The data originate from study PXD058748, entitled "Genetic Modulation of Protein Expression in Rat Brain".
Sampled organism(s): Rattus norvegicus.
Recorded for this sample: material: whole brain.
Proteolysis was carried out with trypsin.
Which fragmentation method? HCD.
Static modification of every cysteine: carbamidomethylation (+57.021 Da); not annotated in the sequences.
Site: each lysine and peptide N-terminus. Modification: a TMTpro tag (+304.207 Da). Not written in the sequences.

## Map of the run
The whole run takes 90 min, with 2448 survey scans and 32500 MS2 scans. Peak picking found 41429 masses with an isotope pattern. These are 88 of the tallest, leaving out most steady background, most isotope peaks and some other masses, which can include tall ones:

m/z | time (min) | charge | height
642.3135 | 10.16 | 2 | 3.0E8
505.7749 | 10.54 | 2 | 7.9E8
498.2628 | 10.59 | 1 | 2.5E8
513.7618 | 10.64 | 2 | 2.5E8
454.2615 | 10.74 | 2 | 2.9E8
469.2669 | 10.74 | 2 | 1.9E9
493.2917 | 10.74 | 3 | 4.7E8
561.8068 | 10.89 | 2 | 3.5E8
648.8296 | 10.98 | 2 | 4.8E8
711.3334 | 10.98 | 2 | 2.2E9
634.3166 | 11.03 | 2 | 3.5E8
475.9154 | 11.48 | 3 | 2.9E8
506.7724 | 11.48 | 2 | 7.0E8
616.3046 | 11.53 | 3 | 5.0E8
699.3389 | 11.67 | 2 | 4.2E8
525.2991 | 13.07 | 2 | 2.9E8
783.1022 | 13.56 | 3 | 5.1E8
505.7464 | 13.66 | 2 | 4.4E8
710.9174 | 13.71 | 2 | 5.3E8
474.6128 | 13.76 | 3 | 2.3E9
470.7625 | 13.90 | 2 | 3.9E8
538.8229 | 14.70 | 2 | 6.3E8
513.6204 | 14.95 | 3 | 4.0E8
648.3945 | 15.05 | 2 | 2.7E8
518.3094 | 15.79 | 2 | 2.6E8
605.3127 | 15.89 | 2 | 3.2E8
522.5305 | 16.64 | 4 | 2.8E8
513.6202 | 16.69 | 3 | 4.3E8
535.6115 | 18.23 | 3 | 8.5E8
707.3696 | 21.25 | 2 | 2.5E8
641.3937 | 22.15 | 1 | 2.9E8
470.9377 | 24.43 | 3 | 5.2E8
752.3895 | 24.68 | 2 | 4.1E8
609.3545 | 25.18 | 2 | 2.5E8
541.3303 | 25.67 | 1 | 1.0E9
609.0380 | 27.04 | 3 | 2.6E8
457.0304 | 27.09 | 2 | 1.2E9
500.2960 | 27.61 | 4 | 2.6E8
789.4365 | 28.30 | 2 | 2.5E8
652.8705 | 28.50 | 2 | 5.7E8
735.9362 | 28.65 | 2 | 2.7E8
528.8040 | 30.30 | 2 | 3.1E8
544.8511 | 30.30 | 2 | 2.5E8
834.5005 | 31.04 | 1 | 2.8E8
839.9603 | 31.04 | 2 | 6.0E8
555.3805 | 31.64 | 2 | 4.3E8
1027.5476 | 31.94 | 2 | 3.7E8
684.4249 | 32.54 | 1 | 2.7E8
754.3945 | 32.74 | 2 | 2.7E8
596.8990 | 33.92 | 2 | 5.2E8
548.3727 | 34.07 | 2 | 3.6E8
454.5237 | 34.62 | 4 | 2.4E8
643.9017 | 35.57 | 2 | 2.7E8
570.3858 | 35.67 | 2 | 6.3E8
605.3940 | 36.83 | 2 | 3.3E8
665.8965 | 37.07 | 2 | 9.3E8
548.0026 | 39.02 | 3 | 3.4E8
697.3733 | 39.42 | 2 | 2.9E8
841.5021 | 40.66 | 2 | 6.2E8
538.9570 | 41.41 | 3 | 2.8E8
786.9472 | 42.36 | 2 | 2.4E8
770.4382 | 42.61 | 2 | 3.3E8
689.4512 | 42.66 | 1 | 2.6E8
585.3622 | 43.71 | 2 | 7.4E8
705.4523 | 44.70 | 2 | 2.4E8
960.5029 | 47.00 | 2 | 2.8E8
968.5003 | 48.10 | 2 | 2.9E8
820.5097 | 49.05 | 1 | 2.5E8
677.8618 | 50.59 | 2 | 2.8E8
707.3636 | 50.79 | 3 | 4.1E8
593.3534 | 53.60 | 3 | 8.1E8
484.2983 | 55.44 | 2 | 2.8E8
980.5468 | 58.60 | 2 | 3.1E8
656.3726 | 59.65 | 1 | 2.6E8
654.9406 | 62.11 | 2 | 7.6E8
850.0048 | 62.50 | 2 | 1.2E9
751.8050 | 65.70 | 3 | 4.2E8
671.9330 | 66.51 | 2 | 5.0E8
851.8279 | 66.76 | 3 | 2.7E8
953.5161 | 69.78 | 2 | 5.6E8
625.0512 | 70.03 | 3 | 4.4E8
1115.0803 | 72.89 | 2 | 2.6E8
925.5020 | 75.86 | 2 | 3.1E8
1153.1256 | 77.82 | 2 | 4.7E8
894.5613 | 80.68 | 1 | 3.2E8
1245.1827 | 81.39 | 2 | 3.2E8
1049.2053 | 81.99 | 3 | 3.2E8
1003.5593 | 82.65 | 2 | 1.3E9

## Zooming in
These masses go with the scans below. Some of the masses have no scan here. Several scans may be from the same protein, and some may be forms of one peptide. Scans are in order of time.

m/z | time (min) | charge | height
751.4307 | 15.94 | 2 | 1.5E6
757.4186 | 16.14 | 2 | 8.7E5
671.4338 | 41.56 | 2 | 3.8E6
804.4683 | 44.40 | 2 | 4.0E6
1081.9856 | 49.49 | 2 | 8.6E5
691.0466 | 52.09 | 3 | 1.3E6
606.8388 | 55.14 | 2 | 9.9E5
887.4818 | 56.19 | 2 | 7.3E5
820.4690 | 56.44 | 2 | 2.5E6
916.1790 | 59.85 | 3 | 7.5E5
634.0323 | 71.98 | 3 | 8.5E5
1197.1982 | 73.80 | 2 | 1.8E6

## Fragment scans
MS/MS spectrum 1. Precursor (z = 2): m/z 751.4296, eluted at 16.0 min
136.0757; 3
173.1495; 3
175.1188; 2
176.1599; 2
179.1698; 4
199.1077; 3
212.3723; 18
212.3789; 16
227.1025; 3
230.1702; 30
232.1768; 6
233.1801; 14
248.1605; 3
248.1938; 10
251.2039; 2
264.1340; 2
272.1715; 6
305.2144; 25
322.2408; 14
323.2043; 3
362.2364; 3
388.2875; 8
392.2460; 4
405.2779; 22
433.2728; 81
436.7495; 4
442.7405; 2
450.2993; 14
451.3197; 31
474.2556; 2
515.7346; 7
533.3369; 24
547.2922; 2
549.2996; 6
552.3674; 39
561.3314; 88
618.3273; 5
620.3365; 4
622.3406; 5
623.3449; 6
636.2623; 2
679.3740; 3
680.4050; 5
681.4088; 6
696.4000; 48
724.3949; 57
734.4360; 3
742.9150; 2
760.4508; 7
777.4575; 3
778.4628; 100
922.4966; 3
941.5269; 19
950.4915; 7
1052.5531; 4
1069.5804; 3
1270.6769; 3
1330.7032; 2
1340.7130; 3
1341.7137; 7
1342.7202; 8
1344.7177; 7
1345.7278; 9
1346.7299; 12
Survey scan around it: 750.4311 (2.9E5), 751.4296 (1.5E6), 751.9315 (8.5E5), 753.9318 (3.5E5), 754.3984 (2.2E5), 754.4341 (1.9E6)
Matched peaks: 451.3197 (y1+) | 552.3674 (y2+) | 681.4088 (y3+) | 778.4628 (y4+) | 941.5269 (y5+) | 1069.5804 (y6+) | 433.2728 (b1+) | 561.3314 (b2+) | 724.3949 (b3+) | 950.4915 (b5+) | 760.4508 (y4-H2O+) | 1052.5531 (y6-NH3+) | 405.2779 (a1+) | 533.3369 (a2+) | 696.4000 (a3+) | 922.4966 (a5+) | 742.9150 (parent-NH3++) | 199.1077 (PE-CO internal) | 227.1025 (PE internal) | 136.0757 (immonium Y) | 305.2144 (whole tag)
Candidates, best first: {"QQYPETK": "99%"}

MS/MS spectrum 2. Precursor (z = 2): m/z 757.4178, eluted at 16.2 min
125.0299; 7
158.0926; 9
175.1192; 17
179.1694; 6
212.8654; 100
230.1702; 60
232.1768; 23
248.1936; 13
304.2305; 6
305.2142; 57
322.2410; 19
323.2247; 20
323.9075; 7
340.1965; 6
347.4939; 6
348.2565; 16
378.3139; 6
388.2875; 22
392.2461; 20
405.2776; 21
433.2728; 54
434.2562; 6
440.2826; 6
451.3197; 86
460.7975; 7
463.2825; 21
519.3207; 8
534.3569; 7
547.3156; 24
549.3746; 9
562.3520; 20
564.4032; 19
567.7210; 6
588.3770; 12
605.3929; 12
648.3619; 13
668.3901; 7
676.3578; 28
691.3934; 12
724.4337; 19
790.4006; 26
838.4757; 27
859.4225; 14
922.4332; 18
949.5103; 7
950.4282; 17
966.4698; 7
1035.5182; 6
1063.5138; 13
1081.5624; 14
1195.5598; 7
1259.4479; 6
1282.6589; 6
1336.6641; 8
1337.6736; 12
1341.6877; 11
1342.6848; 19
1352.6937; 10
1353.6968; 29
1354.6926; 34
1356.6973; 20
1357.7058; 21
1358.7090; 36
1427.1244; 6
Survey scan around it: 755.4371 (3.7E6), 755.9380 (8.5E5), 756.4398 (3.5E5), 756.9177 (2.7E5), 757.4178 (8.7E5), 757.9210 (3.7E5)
Matched peaks: 451.3197 (y1+) | 564.4032 (y2+) | 724.4337 (y3+) | 838.4757 (y4+) | 1081.5624 (y6+) | 433.2728 (b1+) | 547.3156 (b2+) | 676.3578 (b3+) | 790.4006 (b4+) | 950.4282 (b5+) | 1063.5138 (b6+) | 949.5103 (y5-H2O+) | 405.2776 (a1+) | 519.3207 (a2+) | 648.3619 (a3+) | 922.4332 (a5+) | 1035.5182 (a6+) | 305.2142 (whole tag)
Candidates, best first: {"QNENCLK": "99%"}

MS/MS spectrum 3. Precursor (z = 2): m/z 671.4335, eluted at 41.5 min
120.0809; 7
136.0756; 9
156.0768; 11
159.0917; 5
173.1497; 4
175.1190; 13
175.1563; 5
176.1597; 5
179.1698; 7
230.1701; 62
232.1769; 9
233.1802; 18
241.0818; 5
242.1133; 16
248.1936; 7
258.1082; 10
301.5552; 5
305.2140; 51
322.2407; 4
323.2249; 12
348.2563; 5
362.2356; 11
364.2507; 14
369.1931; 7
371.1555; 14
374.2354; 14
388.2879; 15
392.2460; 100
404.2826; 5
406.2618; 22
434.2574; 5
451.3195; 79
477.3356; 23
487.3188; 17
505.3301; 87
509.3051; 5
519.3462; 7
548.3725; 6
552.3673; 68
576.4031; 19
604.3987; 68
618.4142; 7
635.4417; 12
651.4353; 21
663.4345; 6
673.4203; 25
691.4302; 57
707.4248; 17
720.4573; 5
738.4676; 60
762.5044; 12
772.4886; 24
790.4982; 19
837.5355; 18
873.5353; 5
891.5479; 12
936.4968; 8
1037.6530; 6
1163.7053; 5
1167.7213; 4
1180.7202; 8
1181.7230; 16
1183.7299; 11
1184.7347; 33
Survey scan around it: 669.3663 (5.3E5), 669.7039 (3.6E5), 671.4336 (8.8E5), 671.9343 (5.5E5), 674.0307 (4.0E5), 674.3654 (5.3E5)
Matched peaks: 451.3195 (y1+) | 552.3673 (y2+) | 651.4353 (y3+) | 738.4676 (y4+) | 837.5355 (y5+) | 392.2460 (b1+) | 505.3301 (b2+) | 604.3987 (b3+) | 691.4302 (b4+) | 790.4982 (b5+) | 891.5479 (b6+) | 720.4573 (y4-H2O+) | 487.3188 (b2-H2O+) | 673.4203 (b4-H2O+) | 772.4886 (b5-H2O+) | 873.5353 (b6-H2O+) | 364.2507 (a1+) | 477.3356 (a2+) | 576.4031 (a3+) | 663.4345 (a4+) | 762.5044 (a5+) | 305.2140 (whole tag)
Candidates, best first: {"SLVSVTK": "99%"}

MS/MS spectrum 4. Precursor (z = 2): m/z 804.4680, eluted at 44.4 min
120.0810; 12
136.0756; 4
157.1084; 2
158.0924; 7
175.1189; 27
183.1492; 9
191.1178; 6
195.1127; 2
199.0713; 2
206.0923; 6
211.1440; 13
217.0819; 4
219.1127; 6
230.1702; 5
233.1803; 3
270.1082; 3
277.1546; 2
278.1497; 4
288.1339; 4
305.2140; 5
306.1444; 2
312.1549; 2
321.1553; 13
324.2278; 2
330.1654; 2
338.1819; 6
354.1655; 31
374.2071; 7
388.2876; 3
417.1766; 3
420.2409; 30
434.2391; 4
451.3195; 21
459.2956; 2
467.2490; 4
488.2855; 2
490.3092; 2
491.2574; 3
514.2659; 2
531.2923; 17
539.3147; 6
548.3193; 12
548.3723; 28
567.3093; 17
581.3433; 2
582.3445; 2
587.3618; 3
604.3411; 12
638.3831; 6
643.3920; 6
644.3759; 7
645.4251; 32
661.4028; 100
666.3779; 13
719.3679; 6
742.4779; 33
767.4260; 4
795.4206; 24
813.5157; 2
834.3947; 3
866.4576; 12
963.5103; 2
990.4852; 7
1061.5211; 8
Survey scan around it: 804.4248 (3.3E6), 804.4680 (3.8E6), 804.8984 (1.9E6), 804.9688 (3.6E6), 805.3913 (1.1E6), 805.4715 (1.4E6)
Matched peaks: 451.3195 (y1+) | 548.3723 (y2+) | 645.4251 (y3+) | 742.4779 (y4+) | 813.5157 (y5+) | 420.2409 (b1+) | 567.3093 (b2+) | 666.3779 (b3+) | 795.4206 (b4+) | 866.4576 (b5+) | 963.5103 (b6+) | 539.3147 (a2+) | 638.3831 (a3+) | 767.4260 (a4+) | 120.0810 (immonium F) | 305.2140 (whole tag)
Candidates, best first: {"DFVEAPPPK": "99%"}

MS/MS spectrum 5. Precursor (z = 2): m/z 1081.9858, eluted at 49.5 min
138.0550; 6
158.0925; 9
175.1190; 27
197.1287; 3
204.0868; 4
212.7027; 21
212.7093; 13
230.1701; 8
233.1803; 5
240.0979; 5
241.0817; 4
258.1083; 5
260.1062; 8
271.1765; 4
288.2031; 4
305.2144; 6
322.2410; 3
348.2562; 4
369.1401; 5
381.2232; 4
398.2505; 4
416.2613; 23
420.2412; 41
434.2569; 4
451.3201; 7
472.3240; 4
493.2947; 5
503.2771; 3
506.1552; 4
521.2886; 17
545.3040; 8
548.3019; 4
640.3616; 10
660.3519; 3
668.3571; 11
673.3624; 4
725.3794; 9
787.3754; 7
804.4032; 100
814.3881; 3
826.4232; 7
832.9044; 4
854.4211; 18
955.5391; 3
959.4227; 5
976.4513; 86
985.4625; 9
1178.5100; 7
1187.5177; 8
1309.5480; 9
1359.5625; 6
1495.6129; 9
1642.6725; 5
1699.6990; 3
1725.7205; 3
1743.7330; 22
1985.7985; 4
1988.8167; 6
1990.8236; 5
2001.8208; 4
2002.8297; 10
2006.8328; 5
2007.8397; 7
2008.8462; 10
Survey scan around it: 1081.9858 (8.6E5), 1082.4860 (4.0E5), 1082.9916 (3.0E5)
Matched peaks: 175.1190 (y1+) | 288.2031 (y2+) | 416.2613 (y3+) | 545.3040 (y4+) | 673.3624 (y5+) | 804.4032 (y6+) | 976.4513 (y8+) | 1178.5100 (y10+) | 1309.5480 (y11+) | 1495.6129 (y13+) | 1642.6725 (y14+) | 1743.7330 (y15+) | 420.2412 (b1+) | 521.2886 (b2+) | 668.3571 (b3+) | 725.3794 (b4+) | 854.4211 (b5+) | 985.4625 (b6+) | 1187.5177 (b8+) | 1359.5625 (b10+) | 158.0925 (y1-NH3+) | 271.1765 (y2-NH3+) | 398.2505 (y3-H2O+) | 787.3754 (y6-NH3+) | 959.4227 (y8-NH3+) | 1725.7205 (y15-H2O+) | 503.2771 (b2-H2O+) | 493.2947 (a2+) | 640.3616 (a3+) | 826.4232 (a5+) | 240.0979 (QE-H2O internal) | 258.1083 (QE internal) | 260.1062 (MQ internal) | 305.2144 (whole tag)
Candidates, best first: {"DTFGEMSDGDMQEQLR": "99%"}

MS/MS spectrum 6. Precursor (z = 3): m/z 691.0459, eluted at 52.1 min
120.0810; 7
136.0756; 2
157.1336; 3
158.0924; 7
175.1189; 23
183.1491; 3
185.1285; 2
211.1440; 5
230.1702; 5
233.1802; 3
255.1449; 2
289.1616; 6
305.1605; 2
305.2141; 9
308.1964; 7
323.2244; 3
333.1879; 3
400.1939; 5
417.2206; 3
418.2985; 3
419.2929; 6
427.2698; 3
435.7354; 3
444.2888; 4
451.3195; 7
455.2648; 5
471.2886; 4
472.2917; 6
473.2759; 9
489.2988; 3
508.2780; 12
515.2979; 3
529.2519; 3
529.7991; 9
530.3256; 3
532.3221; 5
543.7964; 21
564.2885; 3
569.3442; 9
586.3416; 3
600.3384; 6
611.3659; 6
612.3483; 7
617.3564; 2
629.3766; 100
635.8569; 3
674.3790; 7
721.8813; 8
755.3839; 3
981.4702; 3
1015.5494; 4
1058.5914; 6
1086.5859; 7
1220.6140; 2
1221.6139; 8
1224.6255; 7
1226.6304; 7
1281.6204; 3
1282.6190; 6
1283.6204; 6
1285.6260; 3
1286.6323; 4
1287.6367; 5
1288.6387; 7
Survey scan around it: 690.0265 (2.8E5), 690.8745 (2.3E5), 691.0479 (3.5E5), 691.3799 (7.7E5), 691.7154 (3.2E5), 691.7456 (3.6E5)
Matched peaks: 175.1189 (y1+) | 532.3221 (y4+) | 629.3766 (y5+) | 1015.5494 (b7+) | 508.2780 (b7++) | 1086.5859 (b8+) | 543.7964 (b8++) | 600.3384 (b9++) | 635.8569 (b10++) | 721.8813 (b12++) | 158.0924 (y1-NH3+) | 305.1605 (y2-NH3+) | 515.2979 (y4-NH3+) | 612.3483 (y5-NH3+) | 435.7354 (b5-NH3++) | 1058.5914 (a8+) | 157.1336 (AL-CO internal) | 183.1491 (PL-CO internal) | 185.1285 (AL internal) | 211.1440 (PL internal) | 308.1964 (PPL internal) | 455.2648 (PPLF internal) | 120.0810 (immonium F) | 305.2141 (whole tag)
Candidates, best first: {"RPEEAAGALAGDPPLFR": "90%"}

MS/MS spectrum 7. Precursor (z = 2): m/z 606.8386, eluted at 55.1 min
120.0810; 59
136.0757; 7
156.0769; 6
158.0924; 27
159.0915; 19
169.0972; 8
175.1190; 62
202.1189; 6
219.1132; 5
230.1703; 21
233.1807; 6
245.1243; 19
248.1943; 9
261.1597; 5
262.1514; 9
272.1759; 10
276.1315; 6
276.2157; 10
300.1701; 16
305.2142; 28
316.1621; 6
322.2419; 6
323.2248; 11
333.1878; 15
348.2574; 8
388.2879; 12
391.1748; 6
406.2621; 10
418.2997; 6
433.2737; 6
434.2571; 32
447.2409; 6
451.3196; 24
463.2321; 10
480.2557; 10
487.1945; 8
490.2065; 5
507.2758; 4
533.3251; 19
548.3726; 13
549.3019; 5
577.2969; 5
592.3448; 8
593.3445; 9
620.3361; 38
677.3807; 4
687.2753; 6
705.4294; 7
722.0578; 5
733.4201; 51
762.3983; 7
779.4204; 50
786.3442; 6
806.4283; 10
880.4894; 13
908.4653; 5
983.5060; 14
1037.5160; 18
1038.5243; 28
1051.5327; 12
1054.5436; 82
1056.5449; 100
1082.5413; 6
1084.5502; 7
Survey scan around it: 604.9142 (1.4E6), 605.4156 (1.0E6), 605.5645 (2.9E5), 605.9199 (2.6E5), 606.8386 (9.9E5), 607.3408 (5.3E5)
Matched peaks: 175.1190 (y1+) | 262.1514 (y2+) | 333.1878 (y3+) | 480.2557 (y4+) | 593.3445 (y5+) | 779.4204 (y6+) | 434.2571 (b1+) | 620.3361 (b2+) | 733.4201 (b3+) | 880.4894 (b4+) | 158.0924 (y1-NH3+) | 245.1243 (y2-NH3+) | 316.1621 (y3-NH3+) | 463.2321 (y4-NH3+) | 762.3983 (y6-NH3+) | 406.2621 (a1+) | 592.3448 (a2+) | 705.4294 (a3+) | 219.1132 (FA internal) | 261.1597 (LF internal) | 272.1759 (WL-CO internal) | 300.1701 (WL internal) | 447.2409 (WLF internal) | 120.0810 (immonium F) | 159.0915 (immonium W) | 305.2142 (whole tag)
Candidates, best first: {"EWLFASR": "99%"}

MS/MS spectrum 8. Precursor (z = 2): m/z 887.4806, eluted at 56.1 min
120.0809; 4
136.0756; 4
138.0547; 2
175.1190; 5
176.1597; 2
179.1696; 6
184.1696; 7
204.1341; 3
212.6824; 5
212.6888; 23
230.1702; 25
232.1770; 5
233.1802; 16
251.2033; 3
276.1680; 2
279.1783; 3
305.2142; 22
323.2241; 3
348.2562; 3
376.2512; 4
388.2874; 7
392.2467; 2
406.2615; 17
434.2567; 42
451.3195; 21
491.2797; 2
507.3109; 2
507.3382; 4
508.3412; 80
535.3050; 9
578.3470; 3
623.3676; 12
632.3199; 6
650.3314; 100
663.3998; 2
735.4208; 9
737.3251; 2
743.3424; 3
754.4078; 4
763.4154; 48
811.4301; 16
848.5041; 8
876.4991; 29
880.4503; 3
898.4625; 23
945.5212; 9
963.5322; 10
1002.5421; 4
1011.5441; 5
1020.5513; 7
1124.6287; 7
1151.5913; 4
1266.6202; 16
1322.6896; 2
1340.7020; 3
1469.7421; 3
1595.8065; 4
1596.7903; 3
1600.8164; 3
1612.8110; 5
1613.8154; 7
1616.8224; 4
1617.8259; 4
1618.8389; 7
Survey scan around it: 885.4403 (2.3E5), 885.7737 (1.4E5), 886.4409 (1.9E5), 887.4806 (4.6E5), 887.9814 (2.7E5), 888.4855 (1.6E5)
Matched peaks: 451.3195 (y1+) | 508.3412 (y2+) | 623.3676 (y3+) | 754.4078 (y4+) | 811.4301 (y5+) | 898.4625 (y6+) | 1011.5441 (y7+) | 1124.6287 (y8+) | 1340.7020 (y10+) | 434.2567 (b1+) | 535.3050 (b2+) | 650.3314 (b3+) | 763.4154 (b4+) | 876.4991 (b5+) | 963.5322 (b6+) | 1020.5513 (b7+) | 1151.5913 (b8+) | 1266.6202 (b9+) | 880.4503 (y6-H2O+) | 1322.6896 (y10-H2O+) | 632.3199 (b3-H2O+) | 945.5212 (b6-H2O+) | 1002.5421 (b7-H2O+) | 406.2615 (a1+) | 507.3109 (a2+) | 735.4208 (a4+) | 848.5041 (a5+) | 305.2142 (whole tag)
Candidates, best first: {"ETDLLSGMDGK": "99%"}

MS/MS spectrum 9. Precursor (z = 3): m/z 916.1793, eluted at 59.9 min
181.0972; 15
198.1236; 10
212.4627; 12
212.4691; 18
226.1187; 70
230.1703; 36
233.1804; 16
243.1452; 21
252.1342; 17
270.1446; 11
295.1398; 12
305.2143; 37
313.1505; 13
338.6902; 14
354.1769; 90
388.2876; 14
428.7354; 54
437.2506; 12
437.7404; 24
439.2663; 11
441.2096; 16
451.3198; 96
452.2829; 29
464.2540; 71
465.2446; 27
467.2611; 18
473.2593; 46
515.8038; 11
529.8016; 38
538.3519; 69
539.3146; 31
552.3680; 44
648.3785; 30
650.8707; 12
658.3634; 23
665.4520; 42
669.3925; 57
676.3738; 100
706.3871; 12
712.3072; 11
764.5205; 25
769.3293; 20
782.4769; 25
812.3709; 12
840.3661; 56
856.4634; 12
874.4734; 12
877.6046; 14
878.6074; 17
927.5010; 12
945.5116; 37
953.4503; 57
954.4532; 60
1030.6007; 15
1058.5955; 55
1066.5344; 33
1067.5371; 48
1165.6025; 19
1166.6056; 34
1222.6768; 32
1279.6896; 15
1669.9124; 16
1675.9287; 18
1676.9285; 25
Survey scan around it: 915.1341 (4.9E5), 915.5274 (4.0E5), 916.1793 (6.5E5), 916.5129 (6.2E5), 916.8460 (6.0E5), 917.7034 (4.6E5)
Matched peaks: 451.3198 (y1+) | 538.3519 (y2+) | 669.3925 (y3+) | 782.4769 (y4+) | 1222.6768 (y8+) | 452.2829 (b1+) | 539.3146 (b2+) | 676.3738 (b3+) | 338.6902 (b3++) | 874.4734 (b5+) | 437.7404 (b5++) | 945.5116 (b6+) | 473.2593 (b6++) | 1058.5955 (b7+) | 529.8016 (b7++) | 706.3871 (b10++) | 658.3634 (b3-H2O+) | 856.4634 (b5-H2O+) | 428.7354 (b5-H2O++) | 927.5010 (b6-H2O+) | 464.2540 (b6-H2O++) | 648.3785 (a3+) | 1030.6007 (a7+) | 198.1236 (PQ-CO internal) | 226.1187 (PQ internal) | 252.1342 (PTA-H2O internal) | 270.1446 (PTA internal) | 295.1398 (PSQ-H2O internal) | 313.1505 (PSQ internal) | 354.1769 (PQQ internal) | 441.2096 (PSQQ internal) | 467.2611 (LPQQ internal) | 305.2143 (whole tag)
Candidates, best first: {"FSHPTALPQQIPSQQLMSK": "99%"}
Probably co-isolated: CCSGAIIVLTK (2+, m/z 915.53): 552.3680 (y2+) | 665.4520 (y3+) | 712.3072 (b3+) | 764.5205 (y4+) | 769.3293 (b4+) | 840.3661 (b5+) | 877.6046 (y5+) | 953.4503 (b6+) | 1066.5344 (b7+) | 1165.6025 (b8+)

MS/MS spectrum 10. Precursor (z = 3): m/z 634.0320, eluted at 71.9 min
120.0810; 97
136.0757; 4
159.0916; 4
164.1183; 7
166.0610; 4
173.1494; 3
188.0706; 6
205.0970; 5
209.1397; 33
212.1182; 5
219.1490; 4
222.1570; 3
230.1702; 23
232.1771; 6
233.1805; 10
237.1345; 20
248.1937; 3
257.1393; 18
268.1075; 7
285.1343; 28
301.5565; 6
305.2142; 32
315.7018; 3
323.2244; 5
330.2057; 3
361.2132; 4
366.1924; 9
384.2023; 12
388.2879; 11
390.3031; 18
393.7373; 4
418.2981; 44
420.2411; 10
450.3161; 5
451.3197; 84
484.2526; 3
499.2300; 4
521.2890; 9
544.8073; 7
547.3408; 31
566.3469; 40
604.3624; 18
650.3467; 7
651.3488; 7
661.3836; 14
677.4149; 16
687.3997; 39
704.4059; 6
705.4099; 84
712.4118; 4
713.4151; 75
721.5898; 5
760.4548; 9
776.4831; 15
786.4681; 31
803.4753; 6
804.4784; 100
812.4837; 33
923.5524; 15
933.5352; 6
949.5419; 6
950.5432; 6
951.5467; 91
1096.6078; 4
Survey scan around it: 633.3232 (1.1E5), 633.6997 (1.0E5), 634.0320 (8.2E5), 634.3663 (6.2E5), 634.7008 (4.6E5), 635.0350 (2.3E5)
Matched peaks: 451.3197 (y1+) | 566.3469 (y2+) | 713.4151 (y3+) | 812.4837 (y4+) | 949.5419 (y5+) | 1096.6078 (y6+) | 418.2981 (b1+) | 547.3408 (b2+) | 604.3624 (b3+) | 705.4099 (b4+) | 804.4784 (b5+) | 951.5467 (b6+) | 544.8073 (b7++) | 687.3997 (b4-H2O+) | 786.4681 (b5-H2O+) | 933.5352 (b6-H2O+) | 390.3031 (a1+) | 677.4149 (a4+) | 776.4831 (a5+) | 923.5524 (a6+) | 950.5432 (parent++) | 209.1397 (HV-CO internal) | 237.1345 (HV internal) | 257.1393 (FH-CO internal) | 285.1343 (FH internal) | 384.2023 (VFH internal) | 499.2300 (HVFD internal) | 120.0810 (immonium F) | 305.2142 (whole tag)
Candidates, best first: {"IEGTVFHVFDK": "99%"}

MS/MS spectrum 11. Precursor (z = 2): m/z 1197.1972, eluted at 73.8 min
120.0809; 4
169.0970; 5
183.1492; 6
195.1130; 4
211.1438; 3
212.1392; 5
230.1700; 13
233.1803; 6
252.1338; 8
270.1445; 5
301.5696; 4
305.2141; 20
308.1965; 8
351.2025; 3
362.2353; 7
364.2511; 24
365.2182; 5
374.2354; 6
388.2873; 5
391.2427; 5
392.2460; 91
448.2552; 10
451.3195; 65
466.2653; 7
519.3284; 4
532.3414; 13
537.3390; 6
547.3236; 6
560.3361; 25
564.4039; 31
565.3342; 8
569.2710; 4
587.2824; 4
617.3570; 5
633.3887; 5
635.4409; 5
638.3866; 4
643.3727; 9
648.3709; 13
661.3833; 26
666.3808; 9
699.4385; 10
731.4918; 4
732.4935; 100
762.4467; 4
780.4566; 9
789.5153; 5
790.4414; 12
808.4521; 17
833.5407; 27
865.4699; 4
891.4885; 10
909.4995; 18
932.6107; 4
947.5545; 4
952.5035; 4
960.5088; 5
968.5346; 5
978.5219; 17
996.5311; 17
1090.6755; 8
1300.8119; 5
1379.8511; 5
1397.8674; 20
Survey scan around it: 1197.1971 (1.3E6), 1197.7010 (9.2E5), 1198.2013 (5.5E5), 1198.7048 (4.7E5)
Matched peaks: 451.3195 (y1+) | 564.4039 (y2+) | 635.4409 (y3+) | 732.4935 (y4+) | 833.5407 (y5+) | 932.6107 (y6+) | 1090.6755 (y8+) | 1300.8119 (y10+) | 1397.8674 (y11+) | 699.4385 (y11++) | 392.2460 (b1+) | 560.3361 (b3+) | 661.3833 (b4+) | 808.4521 (b5+) | 909.4995 (b6+) | 996.5311 (b7+) | 1379.8511 (y11-H2O+) | 643.3727 (b4-H2O+) | 790.4414 (b5-H2O+) | 891.4885 (b6-H2O+) | 978.5219 (b7-H2O+) | 364.2511 (a1+) | 532.3414 (a3+) | 633.3887 (a4+) | 780.4566 (a5+) | 968.5346 (a7+) | 169.0970 (PA internal) | 183.1492 (PI-CO internal) | 195.1130 (PP internal) | 211.1438 (PI internal) | 252.1338 (PAT-H2O internal) | 270.1445 (PAT internal) | 308.1965 (PPI internal) | 365.2182 (PPIG internal) | 466.2653 (PPIGT internal) | 565.3342 (PPIGTV internal) | 120.0809 (immonium F) | 305.2141 (whole tag)
Candidates, best first: {"SPATFTSPPIGTVTPALK": "99%"}

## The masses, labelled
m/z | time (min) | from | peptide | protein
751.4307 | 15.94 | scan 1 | QQYPETK | Stam2
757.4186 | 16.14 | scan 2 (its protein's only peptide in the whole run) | QNENCLK | Ano3 (rests on one peptide)
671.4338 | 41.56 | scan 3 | SLVSVTK | Hsp90ab1
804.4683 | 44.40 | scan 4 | DFVEAPPPK | Larp1
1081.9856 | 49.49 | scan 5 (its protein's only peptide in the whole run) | DTFGEMSDGDMQEQLR | Mxra7 (rests on one peptide)
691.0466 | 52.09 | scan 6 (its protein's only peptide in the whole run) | RPEEAAGALAGDPPLFR | Nhsl1 (rests on one peptide)
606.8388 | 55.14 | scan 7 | EWLFASR | Vps18
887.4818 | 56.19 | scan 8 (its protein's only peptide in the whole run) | ETDLLSGMDGK | Abca1 (rests on one peptide)
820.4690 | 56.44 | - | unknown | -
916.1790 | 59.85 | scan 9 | FSHPTALPQQIPSQQLMSK | Larp1
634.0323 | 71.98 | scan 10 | IEGTVFHVFDK | Dis3
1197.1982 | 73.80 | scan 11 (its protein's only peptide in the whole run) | SPATFTSPPIGTVTPALK | Poldip3 (rests on one peptide)

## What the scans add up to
- Scans 4 and 9: 2 peptides of La ribonucleoprotein 1, translational regulator (Larp1, A0A8I6GJC3). These scans cover residues 221-229 and 688-706 of its 1204 residues.